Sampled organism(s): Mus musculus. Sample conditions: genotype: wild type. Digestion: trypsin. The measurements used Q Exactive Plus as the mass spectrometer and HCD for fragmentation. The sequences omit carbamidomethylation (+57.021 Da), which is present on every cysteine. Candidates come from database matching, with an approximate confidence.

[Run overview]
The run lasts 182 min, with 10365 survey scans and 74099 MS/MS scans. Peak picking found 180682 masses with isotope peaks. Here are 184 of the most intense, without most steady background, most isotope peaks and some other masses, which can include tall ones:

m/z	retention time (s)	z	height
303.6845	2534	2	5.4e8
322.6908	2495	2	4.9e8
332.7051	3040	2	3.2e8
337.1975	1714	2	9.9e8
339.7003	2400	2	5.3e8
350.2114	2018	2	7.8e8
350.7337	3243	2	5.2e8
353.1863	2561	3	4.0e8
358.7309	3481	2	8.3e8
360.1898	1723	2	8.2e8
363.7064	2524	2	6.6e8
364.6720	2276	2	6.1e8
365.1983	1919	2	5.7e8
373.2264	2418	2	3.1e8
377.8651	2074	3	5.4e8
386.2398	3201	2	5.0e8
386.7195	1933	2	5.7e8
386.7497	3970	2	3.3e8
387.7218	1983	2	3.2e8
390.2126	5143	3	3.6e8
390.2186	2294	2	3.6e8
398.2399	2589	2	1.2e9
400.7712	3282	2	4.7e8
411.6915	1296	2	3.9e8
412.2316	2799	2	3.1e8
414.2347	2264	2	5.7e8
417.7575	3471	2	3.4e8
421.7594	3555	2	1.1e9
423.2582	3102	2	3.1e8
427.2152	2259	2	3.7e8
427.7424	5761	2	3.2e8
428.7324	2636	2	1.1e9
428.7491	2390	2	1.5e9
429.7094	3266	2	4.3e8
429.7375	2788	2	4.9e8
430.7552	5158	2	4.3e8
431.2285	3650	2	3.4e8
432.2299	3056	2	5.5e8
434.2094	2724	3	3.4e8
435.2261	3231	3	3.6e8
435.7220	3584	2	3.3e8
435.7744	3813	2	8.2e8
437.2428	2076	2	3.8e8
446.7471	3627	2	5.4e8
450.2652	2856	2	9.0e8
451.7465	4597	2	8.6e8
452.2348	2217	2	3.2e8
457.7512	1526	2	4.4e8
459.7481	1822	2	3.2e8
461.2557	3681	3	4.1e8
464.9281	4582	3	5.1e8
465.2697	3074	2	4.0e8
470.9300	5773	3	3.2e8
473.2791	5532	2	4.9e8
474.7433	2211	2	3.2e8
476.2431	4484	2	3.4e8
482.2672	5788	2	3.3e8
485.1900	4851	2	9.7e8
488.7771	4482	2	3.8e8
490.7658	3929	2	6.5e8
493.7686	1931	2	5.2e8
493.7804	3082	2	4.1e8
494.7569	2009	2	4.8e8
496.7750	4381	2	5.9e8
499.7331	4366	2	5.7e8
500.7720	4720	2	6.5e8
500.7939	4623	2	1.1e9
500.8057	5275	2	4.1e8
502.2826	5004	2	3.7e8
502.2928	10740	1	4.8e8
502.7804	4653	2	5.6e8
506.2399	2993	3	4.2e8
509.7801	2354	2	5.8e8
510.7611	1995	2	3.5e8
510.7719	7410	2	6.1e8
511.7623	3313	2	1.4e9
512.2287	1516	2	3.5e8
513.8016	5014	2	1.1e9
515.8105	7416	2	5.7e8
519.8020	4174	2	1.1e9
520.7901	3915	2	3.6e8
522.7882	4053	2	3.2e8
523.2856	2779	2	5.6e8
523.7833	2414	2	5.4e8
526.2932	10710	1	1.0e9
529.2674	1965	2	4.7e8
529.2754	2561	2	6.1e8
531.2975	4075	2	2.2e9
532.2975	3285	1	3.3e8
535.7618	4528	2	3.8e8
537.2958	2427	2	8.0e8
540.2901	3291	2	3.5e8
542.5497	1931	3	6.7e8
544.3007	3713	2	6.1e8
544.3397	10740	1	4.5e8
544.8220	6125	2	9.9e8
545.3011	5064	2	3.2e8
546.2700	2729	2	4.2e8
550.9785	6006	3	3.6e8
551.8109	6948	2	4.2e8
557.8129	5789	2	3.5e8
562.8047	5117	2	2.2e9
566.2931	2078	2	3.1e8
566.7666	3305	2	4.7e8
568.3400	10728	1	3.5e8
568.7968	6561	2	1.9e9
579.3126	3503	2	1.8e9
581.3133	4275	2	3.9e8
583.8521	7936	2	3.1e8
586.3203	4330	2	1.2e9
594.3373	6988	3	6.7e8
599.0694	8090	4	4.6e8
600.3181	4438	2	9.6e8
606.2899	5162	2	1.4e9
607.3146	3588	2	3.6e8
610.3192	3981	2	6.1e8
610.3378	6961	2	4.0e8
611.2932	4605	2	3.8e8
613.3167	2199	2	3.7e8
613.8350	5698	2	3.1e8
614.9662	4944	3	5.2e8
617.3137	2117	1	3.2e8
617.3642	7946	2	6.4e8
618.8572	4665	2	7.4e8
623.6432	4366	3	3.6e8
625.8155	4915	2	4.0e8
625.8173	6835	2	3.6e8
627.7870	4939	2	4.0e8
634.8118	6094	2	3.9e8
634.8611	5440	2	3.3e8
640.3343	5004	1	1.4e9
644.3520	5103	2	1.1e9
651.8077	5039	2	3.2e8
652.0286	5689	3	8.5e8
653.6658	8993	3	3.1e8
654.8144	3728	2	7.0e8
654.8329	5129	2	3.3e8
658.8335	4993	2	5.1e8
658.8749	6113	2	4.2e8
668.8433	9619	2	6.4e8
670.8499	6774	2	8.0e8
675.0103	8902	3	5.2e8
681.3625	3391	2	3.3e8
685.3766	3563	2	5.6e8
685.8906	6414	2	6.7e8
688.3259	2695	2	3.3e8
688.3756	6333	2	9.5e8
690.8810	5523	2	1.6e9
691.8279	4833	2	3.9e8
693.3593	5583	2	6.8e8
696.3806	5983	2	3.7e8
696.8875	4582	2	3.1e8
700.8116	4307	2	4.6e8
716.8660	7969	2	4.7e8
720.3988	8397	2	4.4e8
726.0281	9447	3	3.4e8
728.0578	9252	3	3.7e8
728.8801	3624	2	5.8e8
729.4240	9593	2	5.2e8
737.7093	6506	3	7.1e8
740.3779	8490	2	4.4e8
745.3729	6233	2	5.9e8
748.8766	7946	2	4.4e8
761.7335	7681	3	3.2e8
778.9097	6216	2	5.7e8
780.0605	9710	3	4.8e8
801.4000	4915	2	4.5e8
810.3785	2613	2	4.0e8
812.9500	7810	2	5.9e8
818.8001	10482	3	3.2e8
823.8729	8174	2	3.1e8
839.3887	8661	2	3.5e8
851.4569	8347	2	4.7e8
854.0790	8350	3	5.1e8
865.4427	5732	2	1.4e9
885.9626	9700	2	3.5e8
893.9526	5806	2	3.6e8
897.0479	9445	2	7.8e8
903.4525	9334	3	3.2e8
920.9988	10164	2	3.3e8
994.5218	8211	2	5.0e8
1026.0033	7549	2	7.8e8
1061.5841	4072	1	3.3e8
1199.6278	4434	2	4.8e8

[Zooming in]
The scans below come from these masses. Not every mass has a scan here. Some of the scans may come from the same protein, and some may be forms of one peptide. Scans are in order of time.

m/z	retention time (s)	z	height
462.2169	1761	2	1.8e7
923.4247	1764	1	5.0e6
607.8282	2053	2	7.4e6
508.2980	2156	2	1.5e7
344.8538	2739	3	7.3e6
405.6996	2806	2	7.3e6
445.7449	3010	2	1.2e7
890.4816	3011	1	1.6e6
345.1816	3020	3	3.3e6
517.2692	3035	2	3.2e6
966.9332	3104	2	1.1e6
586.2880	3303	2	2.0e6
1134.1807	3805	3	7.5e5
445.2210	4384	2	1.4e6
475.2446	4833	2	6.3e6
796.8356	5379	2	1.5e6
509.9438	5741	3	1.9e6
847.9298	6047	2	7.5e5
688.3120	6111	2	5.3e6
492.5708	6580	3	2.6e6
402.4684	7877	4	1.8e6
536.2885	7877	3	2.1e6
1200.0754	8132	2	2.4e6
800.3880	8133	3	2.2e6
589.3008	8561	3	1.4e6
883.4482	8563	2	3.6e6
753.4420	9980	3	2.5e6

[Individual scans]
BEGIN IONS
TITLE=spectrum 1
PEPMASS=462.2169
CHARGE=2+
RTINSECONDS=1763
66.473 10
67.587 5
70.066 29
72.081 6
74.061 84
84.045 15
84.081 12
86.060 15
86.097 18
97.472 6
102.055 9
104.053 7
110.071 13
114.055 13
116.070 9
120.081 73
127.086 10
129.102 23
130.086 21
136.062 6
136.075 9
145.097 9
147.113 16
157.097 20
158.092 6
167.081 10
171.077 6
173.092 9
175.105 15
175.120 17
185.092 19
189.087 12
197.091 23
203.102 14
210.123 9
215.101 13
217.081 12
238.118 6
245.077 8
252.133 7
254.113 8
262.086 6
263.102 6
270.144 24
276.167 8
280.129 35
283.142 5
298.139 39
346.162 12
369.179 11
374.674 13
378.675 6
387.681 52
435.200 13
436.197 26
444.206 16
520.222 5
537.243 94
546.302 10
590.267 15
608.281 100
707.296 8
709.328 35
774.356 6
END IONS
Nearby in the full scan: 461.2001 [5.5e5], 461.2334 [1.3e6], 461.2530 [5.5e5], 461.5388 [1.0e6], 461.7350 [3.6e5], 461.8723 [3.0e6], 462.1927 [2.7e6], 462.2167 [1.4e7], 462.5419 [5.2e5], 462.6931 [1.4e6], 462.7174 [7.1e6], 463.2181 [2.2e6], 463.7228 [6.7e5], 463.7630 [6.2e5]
Candidates, best first:
- (ac)-ATTATCTR: 0.99
Protein: Calcium/calmodulin-dependent protein kinase type II subunit gamma (Camk2g, Q923T9)
Ion assignments: {"y(1)": 175.120, "y(2)": 276.167, "y(3)": 436.197, "y(4)": 537.243, "y(5)": 608.281, "y(6)": 709.328, "b(1)": 114.055, "b(2)": 215.101, "y(1)-NH3": 158.092, "y(4)-NH3": 520.222, "y(5)-H2O": 590.267, "y(6)-H2O^2": 346.162, "b(2)-H2O": 197.091, "b(3)-H2O": 298.139, "b(4)-H2O": 369.179, "a(1)": 86.060, "imm T": 74.061}

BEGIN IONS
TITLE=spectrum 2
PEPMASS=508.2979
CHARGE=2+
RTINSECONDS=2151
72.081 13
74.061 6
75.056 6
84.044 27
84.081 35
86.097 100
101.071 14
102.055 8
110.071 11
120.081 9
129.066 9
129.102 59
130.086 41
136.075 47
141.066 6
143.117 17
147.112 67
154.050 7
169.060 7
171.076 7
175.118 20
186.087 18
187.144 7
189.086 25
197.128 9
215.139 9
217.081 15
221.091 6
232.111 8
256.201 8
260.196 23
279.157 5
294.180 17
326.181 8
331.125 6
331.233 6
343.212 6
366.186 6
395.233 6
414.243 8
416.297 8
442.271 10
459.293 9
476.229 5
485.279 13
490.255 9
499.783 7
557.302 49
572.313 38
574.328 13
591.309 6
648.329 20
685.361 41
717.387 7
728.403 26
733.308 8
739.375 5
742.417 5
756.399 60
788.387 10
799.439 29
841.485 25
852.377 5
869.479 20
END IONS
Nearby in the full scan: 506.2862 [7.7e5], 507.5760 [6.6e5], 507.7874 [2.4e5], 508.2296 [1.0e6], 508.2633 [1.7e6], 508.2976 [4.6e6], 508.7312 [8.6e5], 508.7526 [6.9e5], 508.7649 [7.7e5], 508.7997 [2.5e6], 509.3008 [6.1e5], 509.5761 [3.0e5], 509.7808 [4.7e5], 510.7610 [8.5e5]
Candidates, best first:
- RITADQALK: 0.99
Protein: Calcium/calmodulin-dependent protein kinase type II subunit gamma (Camk2g, Q923T9)
Ion assignments: {"y(1)": 147.112, "y(2)": 260.196, "y(3)": 331.233, "y(4)": 459.293, "b(4)": 442.271, "b(5)": 557.302, "b(5)^2": 279.157, "b(6)": 685.361, "b(7)": 756.399, "b(8)": 869.479, "y(1)-H2O": 129.102, "y(1)-NH3": 130.086, "b(7)-NH3": 739.375, "a(7)": 728.403, "a(8)": 841.485, "precursor-NH3^2": 499.783, "int. IT-CO": 187.144, "int. IT-H2O": 197.128, "int. IT": 215.139, "imm T": 74.061, "imm Q-NH3": 84.044, "imm K-NH3": 84.081, "imm L/I": 86.097, "imm Q": 101.071}
Looks chimeric with: SEGGLSAAPAR/2 at m/z 508.26, with y(1) 175.118, b(2) 217.081, b(4) 331.125, y(4) 414.243, y(5) 485.279, y(6) 572.313, y(8) 742.417, y(9) 799.439

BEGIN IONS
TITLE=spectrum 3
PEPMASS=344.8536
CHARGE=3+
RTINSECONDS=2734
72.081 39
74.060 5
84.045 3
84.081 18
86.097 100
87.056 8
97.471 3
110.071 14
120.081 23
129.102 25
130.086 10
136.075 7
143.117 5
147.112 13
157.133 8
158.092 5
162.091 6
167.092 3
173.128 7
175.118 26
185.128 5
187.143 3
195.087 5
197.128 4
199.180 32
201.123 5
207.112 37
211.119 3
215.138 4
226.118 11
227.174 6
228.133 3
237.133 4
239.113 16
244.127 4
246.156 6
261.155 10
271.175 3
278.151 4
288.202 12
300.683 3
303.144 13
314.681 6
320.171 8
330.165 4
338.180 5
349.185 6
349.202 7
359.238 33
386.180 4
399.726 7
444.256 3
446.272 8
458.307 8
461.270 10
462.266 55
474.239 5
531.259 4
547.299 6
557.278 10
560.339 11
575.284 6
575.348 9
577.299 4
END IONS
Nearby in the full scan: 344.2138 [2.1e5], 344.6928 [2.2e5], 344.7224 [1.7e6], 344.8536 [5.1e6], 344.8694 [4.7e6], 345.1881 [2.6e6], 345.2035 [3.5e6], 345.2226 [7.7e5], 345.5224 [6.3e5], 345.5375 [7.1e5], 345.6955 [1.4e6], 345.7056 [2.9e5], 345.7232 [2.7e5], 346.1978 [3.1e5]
Candidates, best first:
- SFTHVSINK: 0.99
Protein: Leucine-rich glioma-inactivated protein 1 (Lgi1, Q9JIA1)
Ion assignments: {"y(1)": 147.112, "y(1)^2": 74.060, "y(2)": 261.155, "y(4)": 461.270, "y(5)": 560.339, "y(6)^2": 349.202, "y(7)^2": 399.726, "y(1)-H2O": 129.102, "y(1)-NH3": 130.086, "y(2)-NH3": 244.127, "a(2)": 207.112, "int. THV-H2O": 320.171, "int. THV": 338.180, "int. FTH": 386.180, "imm V": 72.081, "imm K-NH3": 84.081, "imm L/I": 86.097, "imm N": 87.056, "imm H": 110.071, "imm F": 120.081}

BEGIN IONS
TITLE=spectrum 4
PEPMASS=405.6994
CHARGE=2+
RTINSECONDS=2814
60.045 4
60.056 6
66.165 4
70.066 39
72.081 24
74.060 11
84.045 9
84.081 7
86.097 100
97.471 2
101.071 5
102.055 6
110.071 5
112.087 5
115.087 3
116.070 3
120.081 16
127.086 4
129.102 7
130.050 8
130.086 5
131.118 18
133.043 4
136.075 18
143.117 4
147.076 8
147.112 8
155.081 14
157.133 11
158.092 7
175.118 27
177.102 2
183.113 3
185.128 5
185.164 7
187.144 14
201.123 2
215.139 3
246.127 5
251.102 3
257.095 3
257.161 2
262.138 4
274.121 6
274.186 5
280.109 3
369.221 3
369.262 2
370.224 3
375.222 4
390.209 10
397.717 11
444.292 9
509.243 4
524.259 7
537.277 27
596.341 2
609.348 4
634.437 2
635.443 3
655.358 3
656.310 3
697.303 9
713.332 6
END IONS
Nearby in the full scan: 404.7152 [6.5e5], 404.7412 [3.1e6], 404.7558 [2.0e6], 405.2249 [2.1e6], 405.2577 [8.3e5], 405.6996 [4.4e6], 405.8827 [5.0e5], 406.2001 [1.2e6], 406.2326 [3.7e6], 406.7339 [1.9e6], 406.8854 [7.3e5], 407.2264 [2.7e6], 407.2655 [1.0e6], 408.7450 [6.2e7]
Candidates, best first:
- LCFSGAR: 0.95
Protein: Asc-type amino acid transporter 1 (Slc7a10, P63115)
Ion assignments: {"y(1)": 175.118, "y(4)": 390.209, "y(5)": 537.277, "y(6)": 697.303, "b(2)": 274.121, "y(1)-NH3": 158.092, "a(2)": 246.127, "imm S": 60.045, "imm L/I": 86.097, "imm R-NH3": 112.087, "imm F": 120.081, "imm C(cam)": 133.043}

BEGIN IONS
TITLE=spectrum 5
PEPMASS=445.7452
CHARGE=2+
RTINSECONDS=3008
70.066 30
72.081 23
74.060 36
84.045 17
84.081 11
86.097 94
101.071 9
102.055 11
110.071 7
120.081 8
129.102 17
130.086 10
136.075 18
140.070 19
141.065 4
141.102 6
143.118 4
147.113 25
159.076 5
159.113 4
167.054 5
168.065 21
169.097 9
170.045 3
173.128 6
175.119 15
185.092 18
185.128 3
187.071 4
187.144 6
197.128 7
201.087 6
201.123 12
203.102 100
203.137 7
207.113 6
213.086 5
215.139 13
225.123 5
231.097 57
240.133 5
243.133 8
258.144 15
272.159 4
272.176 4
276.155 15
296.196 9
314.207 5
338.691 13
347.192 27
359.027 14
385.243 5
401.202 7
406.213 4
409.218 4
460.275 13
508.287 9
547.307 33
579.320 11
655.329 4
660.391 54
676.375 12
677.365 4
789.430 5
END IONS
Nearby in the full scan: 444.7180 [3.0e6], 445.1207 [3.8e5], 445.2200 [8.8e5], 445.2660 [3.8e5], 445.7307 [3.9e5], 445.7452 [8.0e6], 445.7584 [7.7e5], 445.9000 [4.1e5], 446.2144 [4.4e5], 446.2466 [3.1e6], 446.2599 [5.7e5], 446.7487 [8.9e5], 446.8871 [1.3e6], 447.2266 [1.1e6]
Candidates, best first:
- TELSLAEK: 0.99
Protein: Protein S100-A5 (S100a5, P63084)
Ion assignments: {"y(1)": 147.113, "y(2)": 276.155, "y(3)": 347.192, "y(4)": 460.275, "y(5)": 547.307, "y(6)": 660.391, "y(7)": 789.430, "b(2)": 231.097, "y(1)-H2O": 129.102, "y(1)-NH3": 130.086, "y(2)-H2O": 258.144, "b(2)-H2O": 213.086, "a(1)": 74.060, "a(2)": 203.102, "int. LS-CO": 173.128, "int. LA": 185.128, "int. AE": 201.087, "int. LS": 201.123, "int. EL-CO": 215.139, "int. EL-H2O": 225.123, "int. EL": 243.133, "int. SLA": 272.159, "int. LSL-H2O": 296.196, "int. LSL": 314.207, "int. LSLA": 385.243, "int. SLAE": 401.202, "imm E-H2O": 84.045, "imm K-NH3": 84.081, "imm L/I": 86.097, "imm E": 102.055}

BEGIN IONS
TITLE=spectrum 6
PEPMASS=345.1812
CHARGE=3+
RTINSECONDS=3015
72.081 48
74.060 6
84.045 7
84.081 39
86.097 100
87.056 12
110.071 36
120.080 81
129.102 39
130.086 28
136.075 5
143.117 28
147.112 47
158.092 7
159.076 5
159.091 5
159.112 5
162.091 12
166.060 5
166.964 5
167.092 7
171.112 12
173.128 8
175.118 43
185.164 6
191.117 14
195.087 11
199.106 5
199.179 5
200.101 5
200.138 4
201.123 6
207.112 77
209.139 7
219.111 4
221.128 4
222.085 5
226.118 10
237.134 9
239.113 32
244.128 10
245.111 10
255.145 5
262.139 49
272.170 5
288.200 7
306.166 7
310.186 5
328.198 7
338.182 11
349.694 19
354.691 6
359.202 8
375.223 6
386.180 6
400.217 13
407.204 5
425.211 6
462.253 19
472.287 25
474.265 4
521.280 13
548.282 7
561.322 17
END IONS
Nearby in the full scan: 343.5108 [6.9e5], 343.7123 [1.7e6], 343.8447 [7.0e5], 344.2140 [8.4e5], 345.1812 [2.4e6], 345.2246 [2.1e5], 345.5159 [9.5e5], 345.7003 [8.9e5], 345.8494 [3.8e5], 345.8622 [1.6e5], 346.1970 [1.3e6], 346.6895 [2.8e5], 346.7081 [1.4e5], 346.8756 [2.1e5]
Compared with scan 3, this peptide measures about 0.98 Da heavier. Shared peaks include scan 3's y(1) and y(1)^2. Shifted by that mass, divided by the ion's charge: that scan's y(2) to 262.139, y(4) to 462.253, y(5) to 561.322, y(6)^2 to 349.694, y(7)^2 to 400.217.
Candidates, best first:
- SFTHVSIN(deam)K: 0.99
Protein: Leucine-rich glioma-inactivated protein 1 (Lgi1, Q9JIA1)
Ion assignments: {"y(1)": 147.112, "y(1)^2": 74.060, "y(2)": 262.139, "y(3)": 375.223, "y(4)": 462.253, "y(5)": 561.322, "y(6)^2": 349.694, "y(7)^2": 400.217, "y(1)-H2O": 129.102, "y(1)-NH3": 130.086, "y(2)-H2O": 244.128, "y(2)-NH3": 245.111, "a(2)": 207.112, "int. SI-CO": 173.128, "int. SI": 201.123, "int. HV-CO": 209.139, "int. HV": 237.134, "int. TH": 239.113, "int. THV": 338.182, "int. FTH": 386.180, "int. THVS": 425.211, "imm V": 72.081, "imm K-NH3": 84.081, "imm L/I": 86.097, "imm H": 110.071, "imm F": 120.080}

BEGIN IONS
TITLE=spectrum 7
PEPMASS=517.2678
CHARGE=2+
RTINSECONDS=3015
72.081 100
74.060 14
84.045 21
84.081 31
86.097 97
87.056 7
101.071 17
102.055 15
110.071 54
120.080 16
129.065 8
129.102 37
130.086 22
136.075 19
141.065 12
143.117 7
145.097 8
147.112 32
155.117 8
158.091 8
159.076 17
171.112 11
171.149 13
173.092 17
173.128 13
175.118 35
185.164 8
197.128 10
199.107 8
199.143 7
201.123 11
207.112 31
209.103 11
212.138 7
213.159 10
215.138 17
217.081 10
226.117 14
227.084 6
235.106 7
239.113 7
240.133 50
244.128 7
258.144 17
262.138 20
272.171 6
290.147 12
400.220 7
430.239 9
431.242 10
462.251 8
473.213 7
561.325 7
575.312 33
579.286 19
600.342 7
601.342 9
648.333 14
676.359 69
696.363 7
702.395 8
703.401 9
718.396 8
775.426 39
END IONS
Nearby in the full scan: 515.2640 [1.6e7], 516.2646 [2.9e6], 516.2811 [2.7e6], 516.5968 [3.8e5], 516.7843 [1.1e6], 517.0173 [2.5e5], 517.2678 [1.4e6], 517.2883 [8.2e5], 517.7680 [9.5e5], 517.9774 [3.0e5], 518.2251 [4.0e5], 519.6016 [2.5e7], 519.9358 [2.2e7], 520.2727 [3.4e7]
Same neutral mass as scan 6, in a different charge state and at about the same time. Recurring here: that scan's y(1), y(2), y(4), y(5) and y(7)^2.
Candidates, best first:
- SFTHVSIN(deam)K: 0.55
- something else: 0.45
Protein: Leucine-rich glioma-inactivated protein 1 (Lgi1, Q9JIA1), if the peptide is right
Ion assignments: {"y(1)": 147.112, "y(2)": 262.138, "y(4)": 462.251, "y(5)": 561.325, "y(7)^2": 400.220, "b(2)": 235.106, "b(4)": 473.213, "y(1)-H2O": 129.102, "y(1)-NH3": 130.086, "y(2)-H2O": 244.128, "a(2)": 207.112, "imm V": 72.081, "imm T": 74.060, "imm K-NH3": 84.081, "imm L/I": 86.097, "imm H": 110.071, "imm F": 120.080}

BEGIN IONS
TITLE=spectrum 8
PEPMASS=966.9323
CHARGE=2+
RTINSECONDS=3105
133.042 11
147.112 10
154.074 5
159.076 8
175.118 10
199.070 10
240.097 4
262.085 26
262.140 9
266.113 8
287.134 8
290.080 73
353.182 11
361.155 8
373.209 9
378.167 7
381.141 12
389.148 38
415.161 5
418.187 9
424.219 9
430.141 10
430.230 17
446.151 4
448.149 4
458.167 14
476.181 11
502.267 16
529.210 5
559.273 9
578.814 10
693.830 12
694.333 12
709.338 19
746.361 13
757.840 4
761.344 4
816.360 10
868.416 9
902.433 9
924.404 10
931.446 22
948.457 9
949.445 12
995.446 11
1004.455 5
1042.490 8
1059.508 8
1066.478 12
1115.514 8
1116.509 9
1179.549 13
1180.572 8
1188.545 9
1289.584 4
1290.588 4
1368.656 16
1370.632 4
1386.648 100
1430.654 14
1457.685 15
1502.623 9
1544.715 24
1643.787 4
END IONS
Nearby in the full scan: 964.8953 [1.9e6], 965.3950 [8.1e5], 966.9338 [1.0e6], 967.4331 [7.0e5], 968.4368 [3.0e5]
Candidates, best first:
- CEVSAPTEQGQNLQEDK: 0.99
Protein: Junctional adhesion molecule B (Jam2, Q9JI59)
Ion assignments: {"y(1)": 147.112, "y(2)": 262.140, "y(6)": 746.361, "y(8)": 931.446, "y(9)": 1059.508, "y(10)": 1188.545, "y(11)": 1289.584, "y(12)": 1386.648, "y(12)^2": 693.830, "y(13)": 1457.685, "y(14)": 1544.715, "y(15)": 1643.787, "b(2)": 290.080, "b(3)": 389.148, "b(4)": 476.181, "y(9)-NH3": 1042.490, "b(4)-H2O": 458.167, "b(5)-H2O": 529.210, "a(1)": 133.042, "a(2)": 262.085, "a(3)": 361.155, "int. SA": 159.076, "y(12)^2+i": 694.333, "y(11)+i": 1290.588}

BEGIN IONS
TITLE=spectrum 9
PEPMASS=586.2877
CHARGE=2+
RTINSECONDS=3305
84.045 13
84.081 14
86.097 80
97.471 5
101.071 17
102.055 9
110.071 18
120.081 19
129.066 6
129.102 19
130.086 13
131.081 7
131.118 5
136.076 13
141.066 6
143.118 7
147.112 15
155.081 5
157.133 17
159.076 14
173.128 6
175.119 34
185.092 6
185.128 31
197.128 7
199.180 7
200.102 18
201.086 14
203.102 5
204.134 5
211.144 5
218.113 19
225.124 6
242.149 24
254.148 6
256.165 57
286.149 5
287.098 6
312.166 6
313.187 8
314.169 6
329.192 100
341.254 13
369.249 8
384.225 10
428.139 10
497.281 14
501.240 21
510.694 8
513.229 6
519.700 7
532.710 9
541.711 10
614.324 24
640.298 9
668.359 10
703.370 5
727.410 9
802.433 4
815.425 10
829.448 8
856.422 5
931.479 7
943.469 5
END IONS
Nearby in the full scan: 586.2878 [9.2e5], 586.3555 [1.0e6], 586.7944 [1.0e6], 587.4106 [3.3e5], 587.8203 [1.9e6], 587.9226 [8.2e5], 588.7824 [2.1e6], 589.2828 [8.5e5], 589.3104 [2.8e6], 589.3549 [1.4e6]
Candidates, best first:
- ASDGNLLGDPGR: 0.99
Protein: Calsenilin (Kcnip3, Q9QXT8)
Ion assignments: {"y(1)": 175.119, "y(3)": 329.192, "y(5)": 501.240, "y(6)": 614.324, "y(7)": 727.410, "b(2)": 159.076, "y(3)-NH3": 312.166, "b(2)-H2O": 141.066, "b(5)-NH3": 428.139, "a(2)": 131.081, "int. DGN": 287.098, "imm L/I": 86.097}

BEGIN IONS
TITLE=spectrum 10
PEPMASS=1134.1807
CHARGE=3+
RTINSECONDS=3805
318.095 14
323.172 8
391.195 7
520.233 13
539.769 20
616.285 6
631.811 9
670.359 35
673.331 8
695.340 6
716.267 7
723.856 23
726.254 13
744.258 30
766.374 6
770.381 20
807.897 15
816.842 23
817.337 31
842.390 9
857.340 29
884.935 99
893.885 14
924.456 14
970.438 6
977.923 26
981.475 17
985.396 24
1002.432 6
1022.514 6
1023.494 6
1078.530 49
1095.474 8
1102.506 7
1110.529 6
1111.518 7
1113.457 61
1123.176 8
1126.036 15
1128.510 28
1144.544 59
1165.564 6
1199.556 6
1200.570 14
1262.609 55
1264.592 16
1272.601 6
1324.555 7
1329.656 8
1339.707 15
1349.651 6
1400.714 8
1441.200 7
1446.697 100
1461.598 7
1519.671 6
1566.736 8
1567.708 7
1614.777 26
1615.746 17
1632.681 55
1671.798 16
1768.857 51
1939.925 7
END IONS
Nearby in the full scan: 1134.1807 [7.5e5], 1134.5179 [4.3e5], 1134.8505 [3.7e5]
Candidates, best first:
- DSDMASHIQQPGGHGNPGPAPSPSPGPGPGPGASER: 0.99
Protein: Asc-type amino acid transporter 1 (Slc7a10, P63115)
Ion assignments: {"y(3)": 391.195, "y(7)": 673.331, "y(8)": 770.381, "y(10)": 924.456, "y(11)": 981.475, "y(12)": 1078.530, "y(12)^2": 539.769, "y(13)": 1165.564, "y(14)": 1262.609, "y(14)^2": 631.811, "y(15)": 1349.651, "y(16)": 1446.697, "y(16)^2": 723.856, "y(18)": 1614.777, "y(18)^2": 807.897, "y(19)": 1671.798, "y(20)": 1768.857, "y(20)^2": 884.935, "y(22)": 1939.925, "y(26)^2": 1144.544, "y(28)^2": 1272.601, "y(31)^2": 1441.200, "b(3)": 318.095, "b(7)": 744.258, "b(8)": 857.340, "b(9)": 985.396, "b(10)": 1113.457, "b(13)": 1324.555, "b(14)": 1461.598, "b(16)": 1632.681, "b(16)^2": 816.842, "b(18)^2": 893.885, "b(20)^2": 977.923, "y(27)-H2O^2": 1199.556, "b(7)-H2O": 726.254, "a(7)": 716.267, "precursor-NH3^3": 1128.510, "int. PGPA": 323.172, "b(16)^2+i": 817.337}

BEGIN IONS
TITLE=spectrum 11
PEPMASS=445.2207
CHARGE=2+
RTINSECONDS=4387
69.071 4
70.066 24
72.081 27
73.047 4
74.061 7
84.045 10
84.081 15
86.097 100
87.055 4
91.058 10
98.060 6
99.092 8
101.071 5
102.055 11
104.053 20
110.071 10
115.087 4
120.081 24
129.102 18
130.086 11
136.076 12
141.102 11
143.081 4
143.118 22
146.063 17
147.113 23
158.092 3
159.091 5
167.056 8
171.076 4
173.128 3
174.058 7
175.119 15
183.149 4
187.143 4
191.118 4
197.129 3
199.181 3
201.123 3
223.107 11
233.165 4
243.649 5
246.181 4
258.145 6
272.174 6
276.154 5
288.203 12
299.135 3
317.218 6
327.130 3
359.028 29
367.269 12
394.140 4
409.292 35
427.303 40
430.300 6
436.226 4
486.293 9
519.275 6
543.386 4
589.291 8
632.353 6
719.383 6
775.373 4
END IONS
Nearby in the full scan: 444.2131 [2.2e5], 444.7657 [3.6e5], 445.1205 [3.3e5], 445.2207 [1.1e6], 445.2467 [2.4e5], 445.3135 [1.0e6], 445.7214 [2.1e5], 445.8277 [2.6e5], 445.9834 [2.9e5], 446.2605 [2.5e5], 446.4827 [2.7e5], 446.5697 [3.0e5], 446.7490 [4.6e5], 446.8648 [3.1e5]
Candidates, best first:
- (ac)-METPLEK: 0.99
Protein: Protein S100-A5 (S100a5, P63084)
Ion assignments: {"y(1)": 147.113, "y(2)": 276.154, "y(4)": 486.293, "y(4)^2": 243.649, "b(1)": 174.058, "y(1)-H2O": 129.102, "y(1)-NH3": 130.086, "y(2)-H2O": 258.145, "a(1)": 146.063, "imm P": 70.066, "imm T": 74.061, "imm E-H2O": 84.045, "imm K-NH3": 84.081, "imm L/I": 86.097, "imm E": 102.055, "imm M": 104.053}

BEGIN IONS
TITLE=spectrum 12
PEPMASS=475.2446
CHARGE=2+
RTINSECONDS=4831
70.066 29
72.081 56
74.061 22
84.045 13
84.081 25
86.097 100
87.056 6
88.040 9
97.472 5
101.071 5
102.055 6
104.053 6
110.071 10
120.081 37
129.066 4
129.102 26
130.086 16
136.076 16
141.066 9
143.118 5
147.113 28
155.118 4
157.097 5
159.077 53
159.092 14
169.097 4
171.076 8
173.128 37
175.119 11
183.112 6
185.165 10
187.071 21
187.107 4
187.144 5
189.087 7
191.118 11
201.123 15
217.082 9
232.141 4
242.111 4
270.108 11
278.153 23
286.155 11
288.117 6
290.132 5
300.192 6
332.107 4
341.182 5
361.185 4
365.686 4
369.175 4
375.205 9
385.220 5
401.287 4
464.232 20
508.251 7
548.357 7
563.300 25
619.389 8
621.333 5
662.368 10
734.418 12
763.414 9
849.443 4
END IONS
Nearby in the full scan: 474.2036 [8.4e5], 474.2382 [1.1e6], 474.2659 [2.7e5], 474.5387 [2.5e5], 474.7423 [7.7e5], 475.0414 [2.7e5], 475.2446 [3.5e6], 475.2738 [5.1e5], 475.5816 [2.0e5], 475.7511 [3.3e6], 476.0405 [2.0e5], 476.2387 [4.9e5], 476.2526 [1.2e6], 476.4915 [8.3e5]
Candidates, best first: unknown

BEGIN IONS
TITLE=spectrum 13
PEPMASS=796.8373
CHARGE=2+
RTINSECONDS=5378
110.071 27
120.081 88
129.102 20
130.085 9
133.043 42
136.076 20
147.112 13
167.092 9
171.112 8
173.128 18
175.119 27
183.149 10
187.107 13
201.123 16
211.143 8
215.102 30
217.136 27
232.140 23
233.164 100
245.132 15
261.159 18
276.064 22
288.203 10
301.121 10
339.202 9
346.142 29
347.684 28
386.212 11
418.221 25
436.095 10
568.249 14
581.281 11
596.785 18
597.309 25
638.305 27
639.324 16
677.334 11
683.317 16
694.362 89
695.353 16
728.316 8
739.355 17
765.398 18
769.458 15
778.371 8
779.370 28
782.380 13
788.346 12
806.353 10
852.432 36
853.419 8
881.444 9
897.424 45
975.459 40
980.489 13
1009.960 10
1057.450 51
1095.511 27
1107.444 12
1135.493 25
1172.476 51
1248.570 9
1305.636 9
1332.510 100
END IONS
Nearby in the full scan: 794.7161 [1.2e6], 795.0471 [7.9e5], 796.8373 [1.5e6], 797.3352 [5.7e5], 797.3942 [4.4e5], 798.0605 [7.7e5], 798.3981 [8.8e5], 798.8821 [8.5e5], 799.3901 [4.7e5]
Candidates, best first:
- FICDCTGTGYWGR: 0.99
Protein: Neurexin-3 (Nrxn3, Q6P9K9)
Ion assignments: {"y(1)": 175.119, "y(2)": 232.140, "y(3)": 418.221, "y(4)": 581.281, "y(5)": 638.305, "y(6)": 739.355, "y(8)": 897.424, "y(9)": 1057.450, "y(10)": 1172.476, "y(11)": 1332.510, "b(2)": 261.159, "y(7)-H2O": 778.371, "a(2)": 233.164, "int. CD": 276.064, "int. CDC": 436.095, "imm F": 120.081, "imm C(cam)": 133.043, "imm Y": 136.076}
Looks chimeric with: DVMICPDTSLEDAK/2 at m/z 797.36, with y(1) 147.112, b(2) 215.102, b(3) 346.142, y(9) 975.459, y(10) 1135.493, y(11) 1248.570

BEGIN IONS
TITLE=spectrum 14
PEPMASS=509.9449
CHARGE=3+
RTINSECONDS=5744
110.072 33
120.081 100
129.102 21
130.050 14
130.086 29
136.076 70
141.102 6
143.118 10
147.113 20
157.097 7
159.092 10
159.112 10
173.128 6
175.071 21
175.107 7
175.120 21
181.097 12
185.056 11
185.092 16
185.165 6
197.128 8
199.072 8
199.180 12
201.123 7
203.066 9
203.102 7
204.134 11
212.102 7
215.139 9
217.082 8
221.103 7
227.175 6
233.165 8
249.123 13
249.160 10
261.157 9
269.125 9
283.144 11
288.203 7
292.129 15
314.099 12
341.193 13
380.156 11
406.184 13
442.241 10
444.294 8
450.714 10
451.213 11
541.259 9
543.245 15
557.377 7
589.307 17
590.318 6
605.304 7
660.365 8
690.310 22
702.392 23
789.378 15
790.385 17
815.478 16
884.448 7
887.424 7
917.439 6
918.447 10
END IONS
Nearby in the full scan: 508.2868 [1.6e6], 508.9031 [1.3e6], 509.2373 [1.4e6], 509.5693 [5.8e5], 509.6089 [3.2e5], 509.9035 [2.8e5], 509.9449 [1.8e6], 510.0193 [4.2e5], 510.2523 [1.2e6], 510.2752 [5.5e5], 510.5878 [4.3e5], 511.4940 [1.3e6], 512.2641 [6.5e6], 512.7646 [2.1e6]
Candidates, best first:
- TTEPNGLILFTHGK: 0.99
Protein: Neurexin-3 (Nrxn3, Q6P9K9)
Ion assignments: {"y(1)": 147.113, "y(2)": 204.134, "y(3)": 341.193, "y(4)": 442.241, "y(5)": 589.307, "y(6)": 702.392, "y(7)": 815.478, "b(2)": 203.102, "b(5)": 543.245, "y(1)-H2O": 129.102, "y(1)-NH3": 130.086, "b(2)-H2O": 185.092, "a(2)": 175.107, "int. PNG": 269.125, "imm H": 110.072, "imm F": 120.081}

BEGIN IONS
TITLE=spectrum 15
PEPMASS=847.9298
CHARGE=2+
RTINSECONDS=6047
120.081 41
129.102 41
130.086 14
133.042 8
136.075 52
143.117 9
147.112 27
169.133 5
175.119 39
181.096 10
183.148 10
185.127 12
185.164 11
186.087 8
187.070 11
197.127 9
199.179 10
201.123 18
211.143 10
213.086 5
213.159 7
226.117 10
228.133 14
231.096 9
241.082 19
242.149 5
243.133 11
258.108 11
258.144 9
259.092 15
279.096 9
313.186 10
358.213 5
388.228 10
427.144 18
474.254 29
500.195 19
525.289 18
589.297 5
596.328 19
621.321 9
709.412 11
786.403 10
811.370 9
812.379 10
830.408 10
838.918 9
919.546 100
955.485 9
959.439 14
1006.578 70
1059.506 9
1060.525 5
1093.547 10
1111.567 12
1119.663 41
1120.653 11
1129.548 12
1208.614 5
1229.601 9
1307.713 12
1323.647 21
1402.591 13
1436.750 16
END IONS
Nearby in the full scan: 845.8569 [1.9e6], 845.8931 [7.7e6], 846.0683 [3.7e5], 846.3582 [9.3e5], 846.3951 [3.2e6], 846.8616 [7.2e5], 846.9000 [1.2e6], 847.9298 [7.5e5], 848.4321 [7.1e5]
Candidates, best first:
- EEEGMLSPILAHGGVR: 0.99
Protein: AP-1 complex subunit mu-1 (Ap1m1, P35585)
Ion assignments: {"y(1)": 175.119, "y(4)": 388.228, "y(5)": 525.289, "y(6)": 596.328, "y(7)": 709.412, "y(9)": 919.546, "y(10)": 1006.578, "y(11)": 1119.663, "y(13)": 1307.713, "b(2)": 259.092, "b(2)-H2O": 241.082, "b(4)-H2O": 427.144, "a(2)": 231.096, "precursor-H2O^2": 838.918}

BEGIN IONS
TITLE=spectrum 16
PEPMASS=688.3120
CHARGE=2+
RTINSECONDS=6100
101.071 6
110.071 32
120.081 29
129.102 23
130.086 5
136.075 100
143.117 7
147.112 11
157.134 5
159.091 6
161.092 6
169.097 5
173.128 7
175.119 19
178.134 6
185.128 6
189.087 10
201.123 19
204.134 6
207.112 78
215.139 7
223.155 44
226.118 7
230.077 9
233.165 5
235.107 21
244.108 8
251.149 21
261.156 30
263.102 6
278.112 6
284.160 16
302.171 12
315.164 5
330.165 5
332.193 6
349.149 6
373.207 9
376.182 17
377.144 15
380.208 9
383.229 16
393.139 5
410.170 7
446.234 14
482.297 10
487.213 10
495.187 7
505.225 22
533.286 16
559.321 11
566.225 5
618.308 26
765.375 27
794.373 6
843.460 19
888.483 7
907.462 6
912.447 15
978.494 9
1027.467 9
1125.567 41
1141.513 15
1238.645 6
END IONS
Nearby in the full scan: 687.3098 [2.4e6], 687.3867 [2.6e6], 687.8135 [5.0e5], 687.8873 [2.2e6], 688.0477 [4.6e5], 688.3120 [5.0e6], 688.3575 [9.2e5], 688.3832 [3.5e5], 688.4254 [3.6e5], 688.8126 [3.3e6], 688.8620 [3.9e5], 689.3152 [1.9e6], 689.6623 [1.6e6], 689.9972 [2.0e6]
Candidates, best first:
- AYNDFFLEDNK: 0.99
Protein: Protein S100-A5 (S100a5, P63084)
Ion assignments: {"y(1)": 147.112, "y(2)": 261.156, "y(3)": 376.182, "y(4)": 505.225, "y(5)": 618.308, "y(6)": 765.375, "y(7)": 912.447, "y(8)": 1027.467, "y(9)": 1141.513, "b(2)": 235.107, "b(3)": 349.149, "y(1)-H2O": 129.102, "y(1)-NH3": 130.086, "y(4)-H2O": 487.213, "a(2)": 207.112, "int. ND": 230.077, "int. DF": 263.102, "int. YN": 278.112, "int. NDF": 377.144, "int. YND": 393.139, "int. DFF": 410.170, "imm F": 120.081, "imm Y": 136.075}

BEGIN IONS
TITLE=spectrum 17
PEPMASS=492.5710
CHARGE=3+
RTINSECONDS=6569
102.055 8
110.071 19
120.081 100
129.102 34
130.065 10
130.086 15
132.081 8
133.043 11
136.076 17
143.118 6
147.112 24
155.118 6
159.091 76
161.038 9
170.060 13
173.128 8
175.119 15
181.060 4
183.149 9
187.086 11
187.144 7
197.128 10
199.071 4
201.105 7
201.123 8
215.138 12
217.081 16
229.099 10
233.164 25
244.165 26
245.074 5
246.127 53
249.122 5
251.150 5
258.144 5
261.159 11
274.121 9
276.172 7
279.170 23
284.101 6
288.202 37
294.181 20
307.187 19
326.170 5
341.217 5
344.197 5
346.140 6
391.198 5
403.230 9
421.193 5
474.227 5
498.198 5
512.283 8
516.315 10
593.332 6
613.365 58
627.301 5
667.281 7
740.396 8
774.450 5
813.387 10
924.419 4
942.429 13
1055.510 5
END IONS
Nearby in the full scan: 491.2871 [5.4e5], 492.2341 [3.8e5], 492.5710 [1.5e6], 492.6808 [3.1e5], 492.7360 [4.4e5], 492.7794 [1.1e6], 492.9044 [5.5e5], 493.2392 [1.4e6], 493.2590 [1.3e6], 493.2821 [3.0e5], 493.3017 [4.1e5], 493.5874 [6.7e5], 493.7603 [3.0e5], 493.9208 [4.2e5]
Candidates, best first:
- CIFLEWDHVEK: 0.99
Protein: Leucine-rich glioma-inactivated protein 1 (Lgi1, Q9JIA1)
Ion assignments: {"y(1)": 147.112, "y(4)": 512.283, "y(6)": 813.387, "y(7)": 942.429, "y(8)": 1055.510, "b(2)": 274.121, "b(3)": 421.193, "y(1)-H2O": 129.102, "y(1)-NH3": 130.086, "y(2)-H2O": 258.144, "y(7)-H2O": 924.419, "a(1)": 133.043, "a(2)": 246.127, "imm E": 102.055, "imm H": 110.071, "imm F": 120.081, "imm W": 159.091}

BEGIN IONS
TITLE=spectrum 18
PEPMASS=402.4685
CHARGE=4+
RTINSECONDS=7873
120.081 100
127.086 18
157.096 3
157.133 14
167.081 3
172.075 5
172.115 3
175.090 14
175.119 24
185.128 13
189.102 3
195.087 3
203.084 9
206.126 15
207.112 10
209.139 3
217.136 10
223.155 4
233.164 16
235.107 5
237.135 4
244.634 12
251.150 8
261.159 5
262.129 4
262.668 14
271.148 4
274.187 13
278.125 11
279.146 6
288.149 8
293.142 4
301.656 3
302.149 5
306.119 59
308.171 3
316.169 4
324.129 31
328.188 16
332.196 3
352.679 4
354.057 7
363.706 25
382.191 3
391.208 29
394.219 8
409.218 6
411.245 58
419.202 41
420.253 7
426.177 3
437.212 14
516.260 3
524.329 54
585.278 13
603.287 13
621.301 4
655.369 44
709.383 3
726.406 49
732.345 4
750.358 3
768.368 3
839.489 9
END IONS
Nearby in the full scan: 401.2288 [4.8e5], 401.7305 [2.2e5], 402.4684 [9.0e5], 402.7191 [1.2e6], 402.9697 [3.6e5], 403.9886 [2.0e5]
Candidates, best first:
- EGHLPSFLAMIHVR: 0.99
Protein: Asc-type amino acid transporter 1 (Slc7a10, P63115)
Ion assignments: {"y(1)": 175.119, "y(2)": 274.187, "y(3)": 411.245, "y(3)^2": 206.126, "y(4)": 524.329, "y(4)^2": 262.668, "y(5)": 655.369, "y(5)^2": 328.188, "y(6)": 726.406, "y(6)^2": 363.706, "y(7)": 839.489, "y(7)^2": 420.253, "b(3)": 324.129, "b(4)": 437.212, "b(6)": 621.301, "b(7)": 768.368, "y(3)-NH3": 394.219, "y(6)-NH3": 709.383, "b(3)-H2O": 306.119, "b(4)-H2O": 419.202, "b(5)-H2O": 516.260, "b(6)-H2O": 603.287, "b(6)-H2O^2": 302.149, "b(7)-H2O": 750.358, "a(4)": 409.218, "int. LA-CO": 157.133, "int. AM-CO": 175.090, "int. LA": 185.128, "int. GH": 195.087, "int. AM": 203.084, "int. SF-CO": 207.112, "int. HV-CO": 209.139, "int. HL-CO": 223.155, "int. FL-CO": 233.164, "int. SF": 235.107, "int. HV": 237.135, "int. HL": 251.150, "int. FL": 261.159, "int. GHL": 308.171, "int. LAM": 316.169, "int. FLA": 332.196, "int. MIH": 382.191, "imm F": 120.081}

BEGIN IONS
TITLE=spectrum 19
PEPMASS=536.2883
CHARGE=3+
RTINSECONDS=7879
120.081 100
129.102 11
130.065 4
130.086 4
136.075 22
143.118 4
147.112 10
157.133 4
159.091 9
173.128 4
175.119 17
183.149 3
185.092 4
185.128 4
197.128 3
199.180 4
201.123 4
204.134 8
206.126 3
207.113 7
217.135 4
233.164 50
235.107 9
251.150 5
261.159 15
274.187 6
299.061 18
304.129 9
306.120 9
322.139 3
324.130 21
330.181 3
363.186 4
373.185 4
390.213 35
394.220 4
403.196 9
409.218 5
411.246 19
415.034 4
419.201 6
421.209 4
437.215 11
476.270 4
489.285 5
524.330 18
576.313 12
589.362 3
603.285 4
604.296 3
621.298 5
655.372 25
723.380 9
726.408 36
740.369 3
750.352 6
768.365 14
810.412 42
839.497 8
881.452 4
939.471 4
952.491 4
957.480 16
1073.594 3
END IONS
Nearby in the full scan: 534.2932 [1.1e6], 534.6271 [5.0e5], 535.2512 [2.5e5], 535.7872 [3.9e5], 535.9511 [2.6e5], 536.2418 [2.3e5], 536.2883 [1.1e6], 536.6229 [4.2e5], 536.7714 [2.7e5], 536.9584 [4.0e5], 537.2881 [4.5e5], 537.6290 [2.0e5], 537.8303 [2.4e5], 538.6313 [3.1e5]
The same neutral mass as scan 18, in a different charge state and at about the same time. Shared peaks include that scan's y(1), y(2), y(3), y(3)^2, y(4), y(5), y(6) and y(7).
Candidates, best first:
- EGHLPSFLAMIHVR: 0.99
Protein: Asc-type amino acid transporter 1 (Slc7a10, P63115)
Ion assignments: {"y(1)": 175.119, "y(2)": 274.187, "y(3)": 411.246, "y(3)^2": 206.126, "y(4)": 524.330, "y(5)": 655.372, "y(6)": 726.408, "y(7)": 839.497, "y(9)": 1073.594, "b(3)": 324.130, "b(4)": 437.215, "b(6)": 621.298, "b(7)": 768.365, "b(8)": 881.452, "b(9)": 952.491, "y(3)-NH3": 394.220, "b(3)-H2O": 306.120, "b(4)-H2O": 419.201, "b(6)-H2O": 603.285, "b(7)-H2O": 750.352, "a(4)": 409.218, "a(7)": 740.369, "int. LA-CO": 157.133, "int. PS": 185.092, "int. LA": 185.128, "int. SF-CO": 207.113, "int. FL-CO": 233.164, "int. SF": 235.107, "int. HL": 251.150, "int. FL": 261.159, "imm F": 120.081}

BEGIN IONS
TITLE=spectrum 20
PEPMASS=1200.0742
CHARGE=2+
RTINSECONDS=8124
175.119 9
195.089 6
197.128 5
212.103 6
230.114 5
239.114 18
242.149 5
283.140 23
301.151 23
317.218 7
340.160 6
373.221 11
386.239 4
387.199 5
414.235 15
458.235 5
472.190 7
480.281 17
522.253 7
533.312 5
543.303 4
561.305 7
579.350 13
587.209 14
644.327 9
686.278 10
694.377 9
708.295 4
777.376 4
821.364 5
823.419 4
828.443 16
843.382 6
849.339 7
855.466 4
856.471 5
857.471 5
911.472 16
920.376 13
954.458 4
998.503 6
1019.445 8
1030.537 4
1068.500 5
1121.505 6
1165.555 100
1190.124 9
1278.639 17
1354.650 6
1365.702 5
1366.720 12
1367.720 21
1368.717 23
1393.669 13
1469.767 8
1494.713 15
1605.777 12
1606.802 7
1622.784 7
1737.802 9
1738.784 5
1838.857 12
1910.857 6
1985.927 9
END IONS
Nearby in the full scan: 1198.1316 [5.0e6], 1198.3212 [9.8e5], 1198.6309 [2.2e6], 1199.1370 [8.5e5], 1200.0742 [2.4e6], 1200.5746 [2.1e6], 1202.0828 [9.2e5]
Candidates, best first:
- ATQLFTN(deam)QTDIPNMEDVYAVK: 0.98
Protein: Leucine-rich glioma-inactivated protein 1 (Lgi1, Q9JIA1)
Ion assignments: {"y(3)": 317.218, "y(4)": 480.281, "y(5)": 579.350, "y(6)": 694.377, "y(7)": 823.419, "y(8)": 954.458, "y(9)": 1068.500, "y(10)": 1165.555, "y(11)": 1278.639, "y(12)": 1393.669, "y(13)": 1494.713, "y(14)": 1622.784, "y(15)": 1737.802, "y(16)": 1838.857, "y(17)": 1985.927, "b(3)": 301.151, "b(4)": 414.235, "b(5)": 561.305, "b(7)": 777.376, "b(10)": 1121.505, "b(3)-H2O": 283.140, "a(4)": 386.239, "a(5)": 533.312, "int. PN": 212.103, "int. TQ": 230.114, "int. QL": 242.149, "int. PNMED": 587.209, "int. PNMEDV": 686.278}

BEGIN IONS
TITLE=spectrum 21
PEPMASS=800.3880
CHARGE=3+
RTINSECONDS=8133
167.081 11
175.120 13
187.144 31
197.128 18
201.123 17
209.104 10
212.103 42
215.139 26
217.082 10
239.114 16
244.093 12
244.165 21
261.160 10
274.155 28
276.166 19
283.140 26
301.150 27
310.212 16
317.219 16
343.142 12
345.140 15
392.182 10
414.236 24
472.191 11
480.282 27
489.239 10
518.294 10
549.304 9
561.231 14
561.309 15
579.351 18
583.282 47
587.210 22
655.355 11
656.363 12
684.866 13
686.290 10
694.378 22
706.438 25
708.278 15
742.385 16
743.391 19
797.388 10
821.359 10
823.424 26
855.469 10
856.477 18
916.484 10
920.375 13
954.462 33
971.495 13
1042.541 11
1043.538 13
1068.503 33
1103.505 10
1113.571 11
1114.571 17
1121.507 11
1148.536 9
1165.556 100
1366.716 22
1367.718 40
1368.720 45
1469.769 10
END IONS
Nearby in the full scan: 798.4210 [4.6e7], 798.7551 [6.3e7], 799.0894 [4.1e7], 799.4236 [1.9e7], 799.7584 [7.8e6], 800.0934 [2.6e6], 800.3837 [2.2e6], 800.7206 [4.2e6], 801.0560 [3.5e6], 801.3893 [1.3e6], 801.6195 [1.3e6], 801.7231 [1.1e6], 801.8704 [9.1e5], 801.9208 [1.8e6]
Same neutral mass as scan 20, at another charge and at about the same time. The peaks in common include that scan's y(3), y(4), y(5), y(6), y(7), y(8), y(9) and y(10).
Candidates, best first:
- ATQLFTN(deam)QTDIPNMEDVYAVK: 0.65
- ATQLFTNQ(deam)TDIPNMEDVYAVK: 0.25
Protein: Leucine-rich glioma-inactivated protein 1 (Lgi1, Q9JIA1)
Ion assignments, assuming the first: {"y(3)": 317.219, "y(4)": 480.282, "y(5)": 579.351, "y(6)": 694.378, "y(7)": 823.424, "y(8)": 954.462, "y(9)": 1068.503, "y(10)": 1165.556, "y(10)^2": 583.282, "b(3)": 301.150, "b(4)": 414.236, "b(5)": 561.309, "b(10)": 1121.507, "y(10)-NH3": 1148.536, "b(3)-H2O": 283.140, "b(10)-H2O": 1103.505, "int. PNM": 343.142, "int. TN(deam)Q": 345.140, "int. PNMED": 587.210}

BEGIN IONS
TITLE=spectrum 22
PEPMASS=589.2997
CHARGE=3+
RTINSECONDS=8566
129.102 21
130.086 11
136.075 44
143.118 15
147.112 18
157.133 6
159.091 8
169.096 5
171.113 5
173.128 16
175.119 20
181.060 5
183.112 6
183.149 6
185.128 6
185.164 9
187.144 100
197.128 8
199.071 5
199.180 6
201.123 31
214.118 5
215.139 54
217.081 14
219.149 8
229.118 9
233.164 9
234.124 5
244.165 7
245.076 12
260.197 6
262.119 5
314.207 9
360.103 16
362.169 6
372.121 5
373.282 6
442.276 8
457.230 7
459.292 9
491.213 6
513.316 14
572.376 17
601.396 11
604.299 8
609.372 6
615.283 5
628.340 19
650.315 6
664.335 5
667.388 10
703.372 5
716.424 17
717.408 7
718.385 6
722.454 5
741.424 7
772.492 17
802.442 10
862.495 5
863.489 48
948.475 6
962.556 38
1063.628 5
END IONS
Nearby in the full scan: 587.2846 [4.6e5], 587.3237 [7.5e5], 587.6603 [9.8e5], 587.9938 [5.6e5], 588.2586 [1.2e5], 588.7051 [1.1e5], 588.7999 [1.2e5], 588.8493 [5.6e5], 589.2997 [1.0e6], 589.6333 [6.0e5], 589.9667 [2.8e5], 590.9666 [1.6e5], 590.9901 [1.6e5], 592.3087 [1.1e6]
Candidates, best first:
- DEDITEYQSILAAAVK: 0.90
Protein: Glutathione S-transferase kappa 1 (Gstk1, Q9DCM2)
Ion assignments: {"y(1)": 147.112, "y(5)": 459.292, "y(6)": 572.376, "y(8)": 772.492, "b(2)": 245.076, "b(3)": 360.103, "y(1)-H2O": 129.102, "y(1)-NH3": 130.086, "a(2)": 217.081, "imm Y": 136.075}

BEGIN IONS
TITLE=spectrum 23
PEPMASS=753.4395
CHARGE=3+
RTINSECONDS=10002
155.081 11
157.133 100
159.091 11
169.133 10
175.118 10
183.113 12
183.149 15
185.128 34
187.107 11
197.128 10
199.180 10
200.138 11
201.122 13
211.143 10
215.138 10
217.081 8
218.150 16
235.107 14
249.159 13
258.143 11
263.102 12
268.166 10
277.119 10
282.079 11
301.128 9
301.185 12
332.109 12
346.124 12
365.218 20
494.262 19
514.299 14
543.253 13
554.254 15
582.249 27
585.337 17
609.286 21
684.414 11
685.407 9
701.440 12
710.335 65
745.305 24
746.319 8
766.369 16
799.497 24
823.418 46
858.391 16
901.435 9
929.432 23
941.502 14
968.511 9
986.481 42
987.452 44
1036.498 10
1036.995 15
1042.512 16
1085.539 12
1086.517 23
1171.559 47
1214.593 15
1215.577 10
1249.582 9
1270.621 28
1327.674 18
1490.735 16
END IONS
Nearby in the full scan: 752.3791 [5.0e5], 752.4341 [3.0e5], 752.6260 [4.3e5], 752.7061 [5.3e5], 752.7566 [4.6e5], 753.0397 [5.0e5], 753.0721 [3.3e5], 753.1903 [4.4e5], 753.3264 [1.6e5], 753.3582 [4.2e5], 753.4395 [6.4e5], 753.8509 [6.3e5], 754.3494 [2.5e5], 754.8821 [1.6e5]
Candidates, best first: no peptide assigned

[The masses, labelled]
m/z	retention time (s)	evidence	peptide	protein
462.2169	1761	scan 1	(ac)-ATTATCTR	Camk2g
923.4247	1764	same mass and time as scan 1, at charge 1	(ac)-ATTATCTR	Camk2g
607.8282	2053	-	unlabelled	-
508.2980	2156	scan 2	RITADQALK	Camk2g
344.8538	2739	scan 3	SFTHVSINK	Lgi1
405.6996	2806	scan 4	LCFSGAR	Slc7a10
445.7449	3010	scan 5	TELSLAEK	S100a5
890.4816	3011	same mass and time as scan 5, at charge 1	TELSLAEK	S100a5
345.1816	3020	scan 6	SFTHVSIN(deam)K	Lgi1
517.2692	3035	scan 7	SFTHVSIN(deam)K (uncertain)	Lgi1, if the peptide is right
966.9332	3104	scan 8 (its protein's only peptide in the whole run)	CEVSAPTEQGQNLQEDK	Jam2 (rests on one peptide)
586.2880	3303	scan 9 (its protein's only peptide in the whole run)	ASDGNLLGDPGR	Kcnip3 (rests on one peptide)
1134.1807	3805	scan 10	DSDMASHIQQPGGHGNPGPAPSPSPGPGPGPGASER	Slc7a10
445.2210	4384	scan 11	(ac)-METPLEK	S100a5
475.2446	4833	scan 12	unlabelled	-
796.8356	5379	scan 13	FICDCTGTGYWGR	Nrxn3
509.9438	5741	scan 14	TTEPNGLILFTHGK	Nrxn3
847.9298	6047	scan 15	EEEGMLSPILAHGGVR	Ap1m1
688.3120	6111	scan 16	AYNDFFLEDNK	S100a5
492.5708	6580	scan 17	CIFLEWDHVEK	Lgi1
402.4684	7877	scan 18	EGHLPSFLAMIHVR	Slc7a10
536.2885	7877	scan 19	EGHLPSFLAMIHVR	Slc7a10
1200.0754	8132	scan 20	ATQLFTN(deam)QTDIPNMEDVYAVK	Lgi1
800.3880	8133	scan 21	ATQLFTN(deam)QTDIPNMEDVYAVK (site uncertain)	Lgi1
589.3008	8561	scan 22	DEDITEYQSILAAAVK	Gstk1
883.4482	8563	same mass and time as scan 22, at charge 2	DEDITEYQSILAAAVK	Gstk1
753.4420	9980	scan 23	unlabelled	-

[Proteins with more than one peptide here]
- Scans 1 and 2: 2 peptides of Calcium/calmodulin-dependent protein kinase type II subunit gamma (Camk2g, Q923T9). These scans cover residues 2-9 and 260-268 of its 529 residues.
- Scans 3, 6, 17, 20 and 21: 3 peptides of Leucine-rich glioma-inactivated protein 1 (Lgi1, Q9JIA1). These scans cover residues 260-270, 416-436 and 524-532 of its 557 residues. Scan 7 may belong here too.
- Scans 4, 10, 18 and 19: 3 peptides of Asc-type amino acid transporter 1 (Slc7a10, P63115). These scans cover residues 4-39 and 346-366 of its 530 residues.
- Scans 5, 11 and 16: 3 peptides of Protein S100-A5 (S100a5, P63084). These scans cover residues 1-7, 40-47 and 83-93 of its 93 residues.
- Scans 13 and 14: 2 peptides of Neurexin-3 (Nrxn3, Q6P9K9). These scans cover residues 477-490 and 665-677 of its 1571 residues.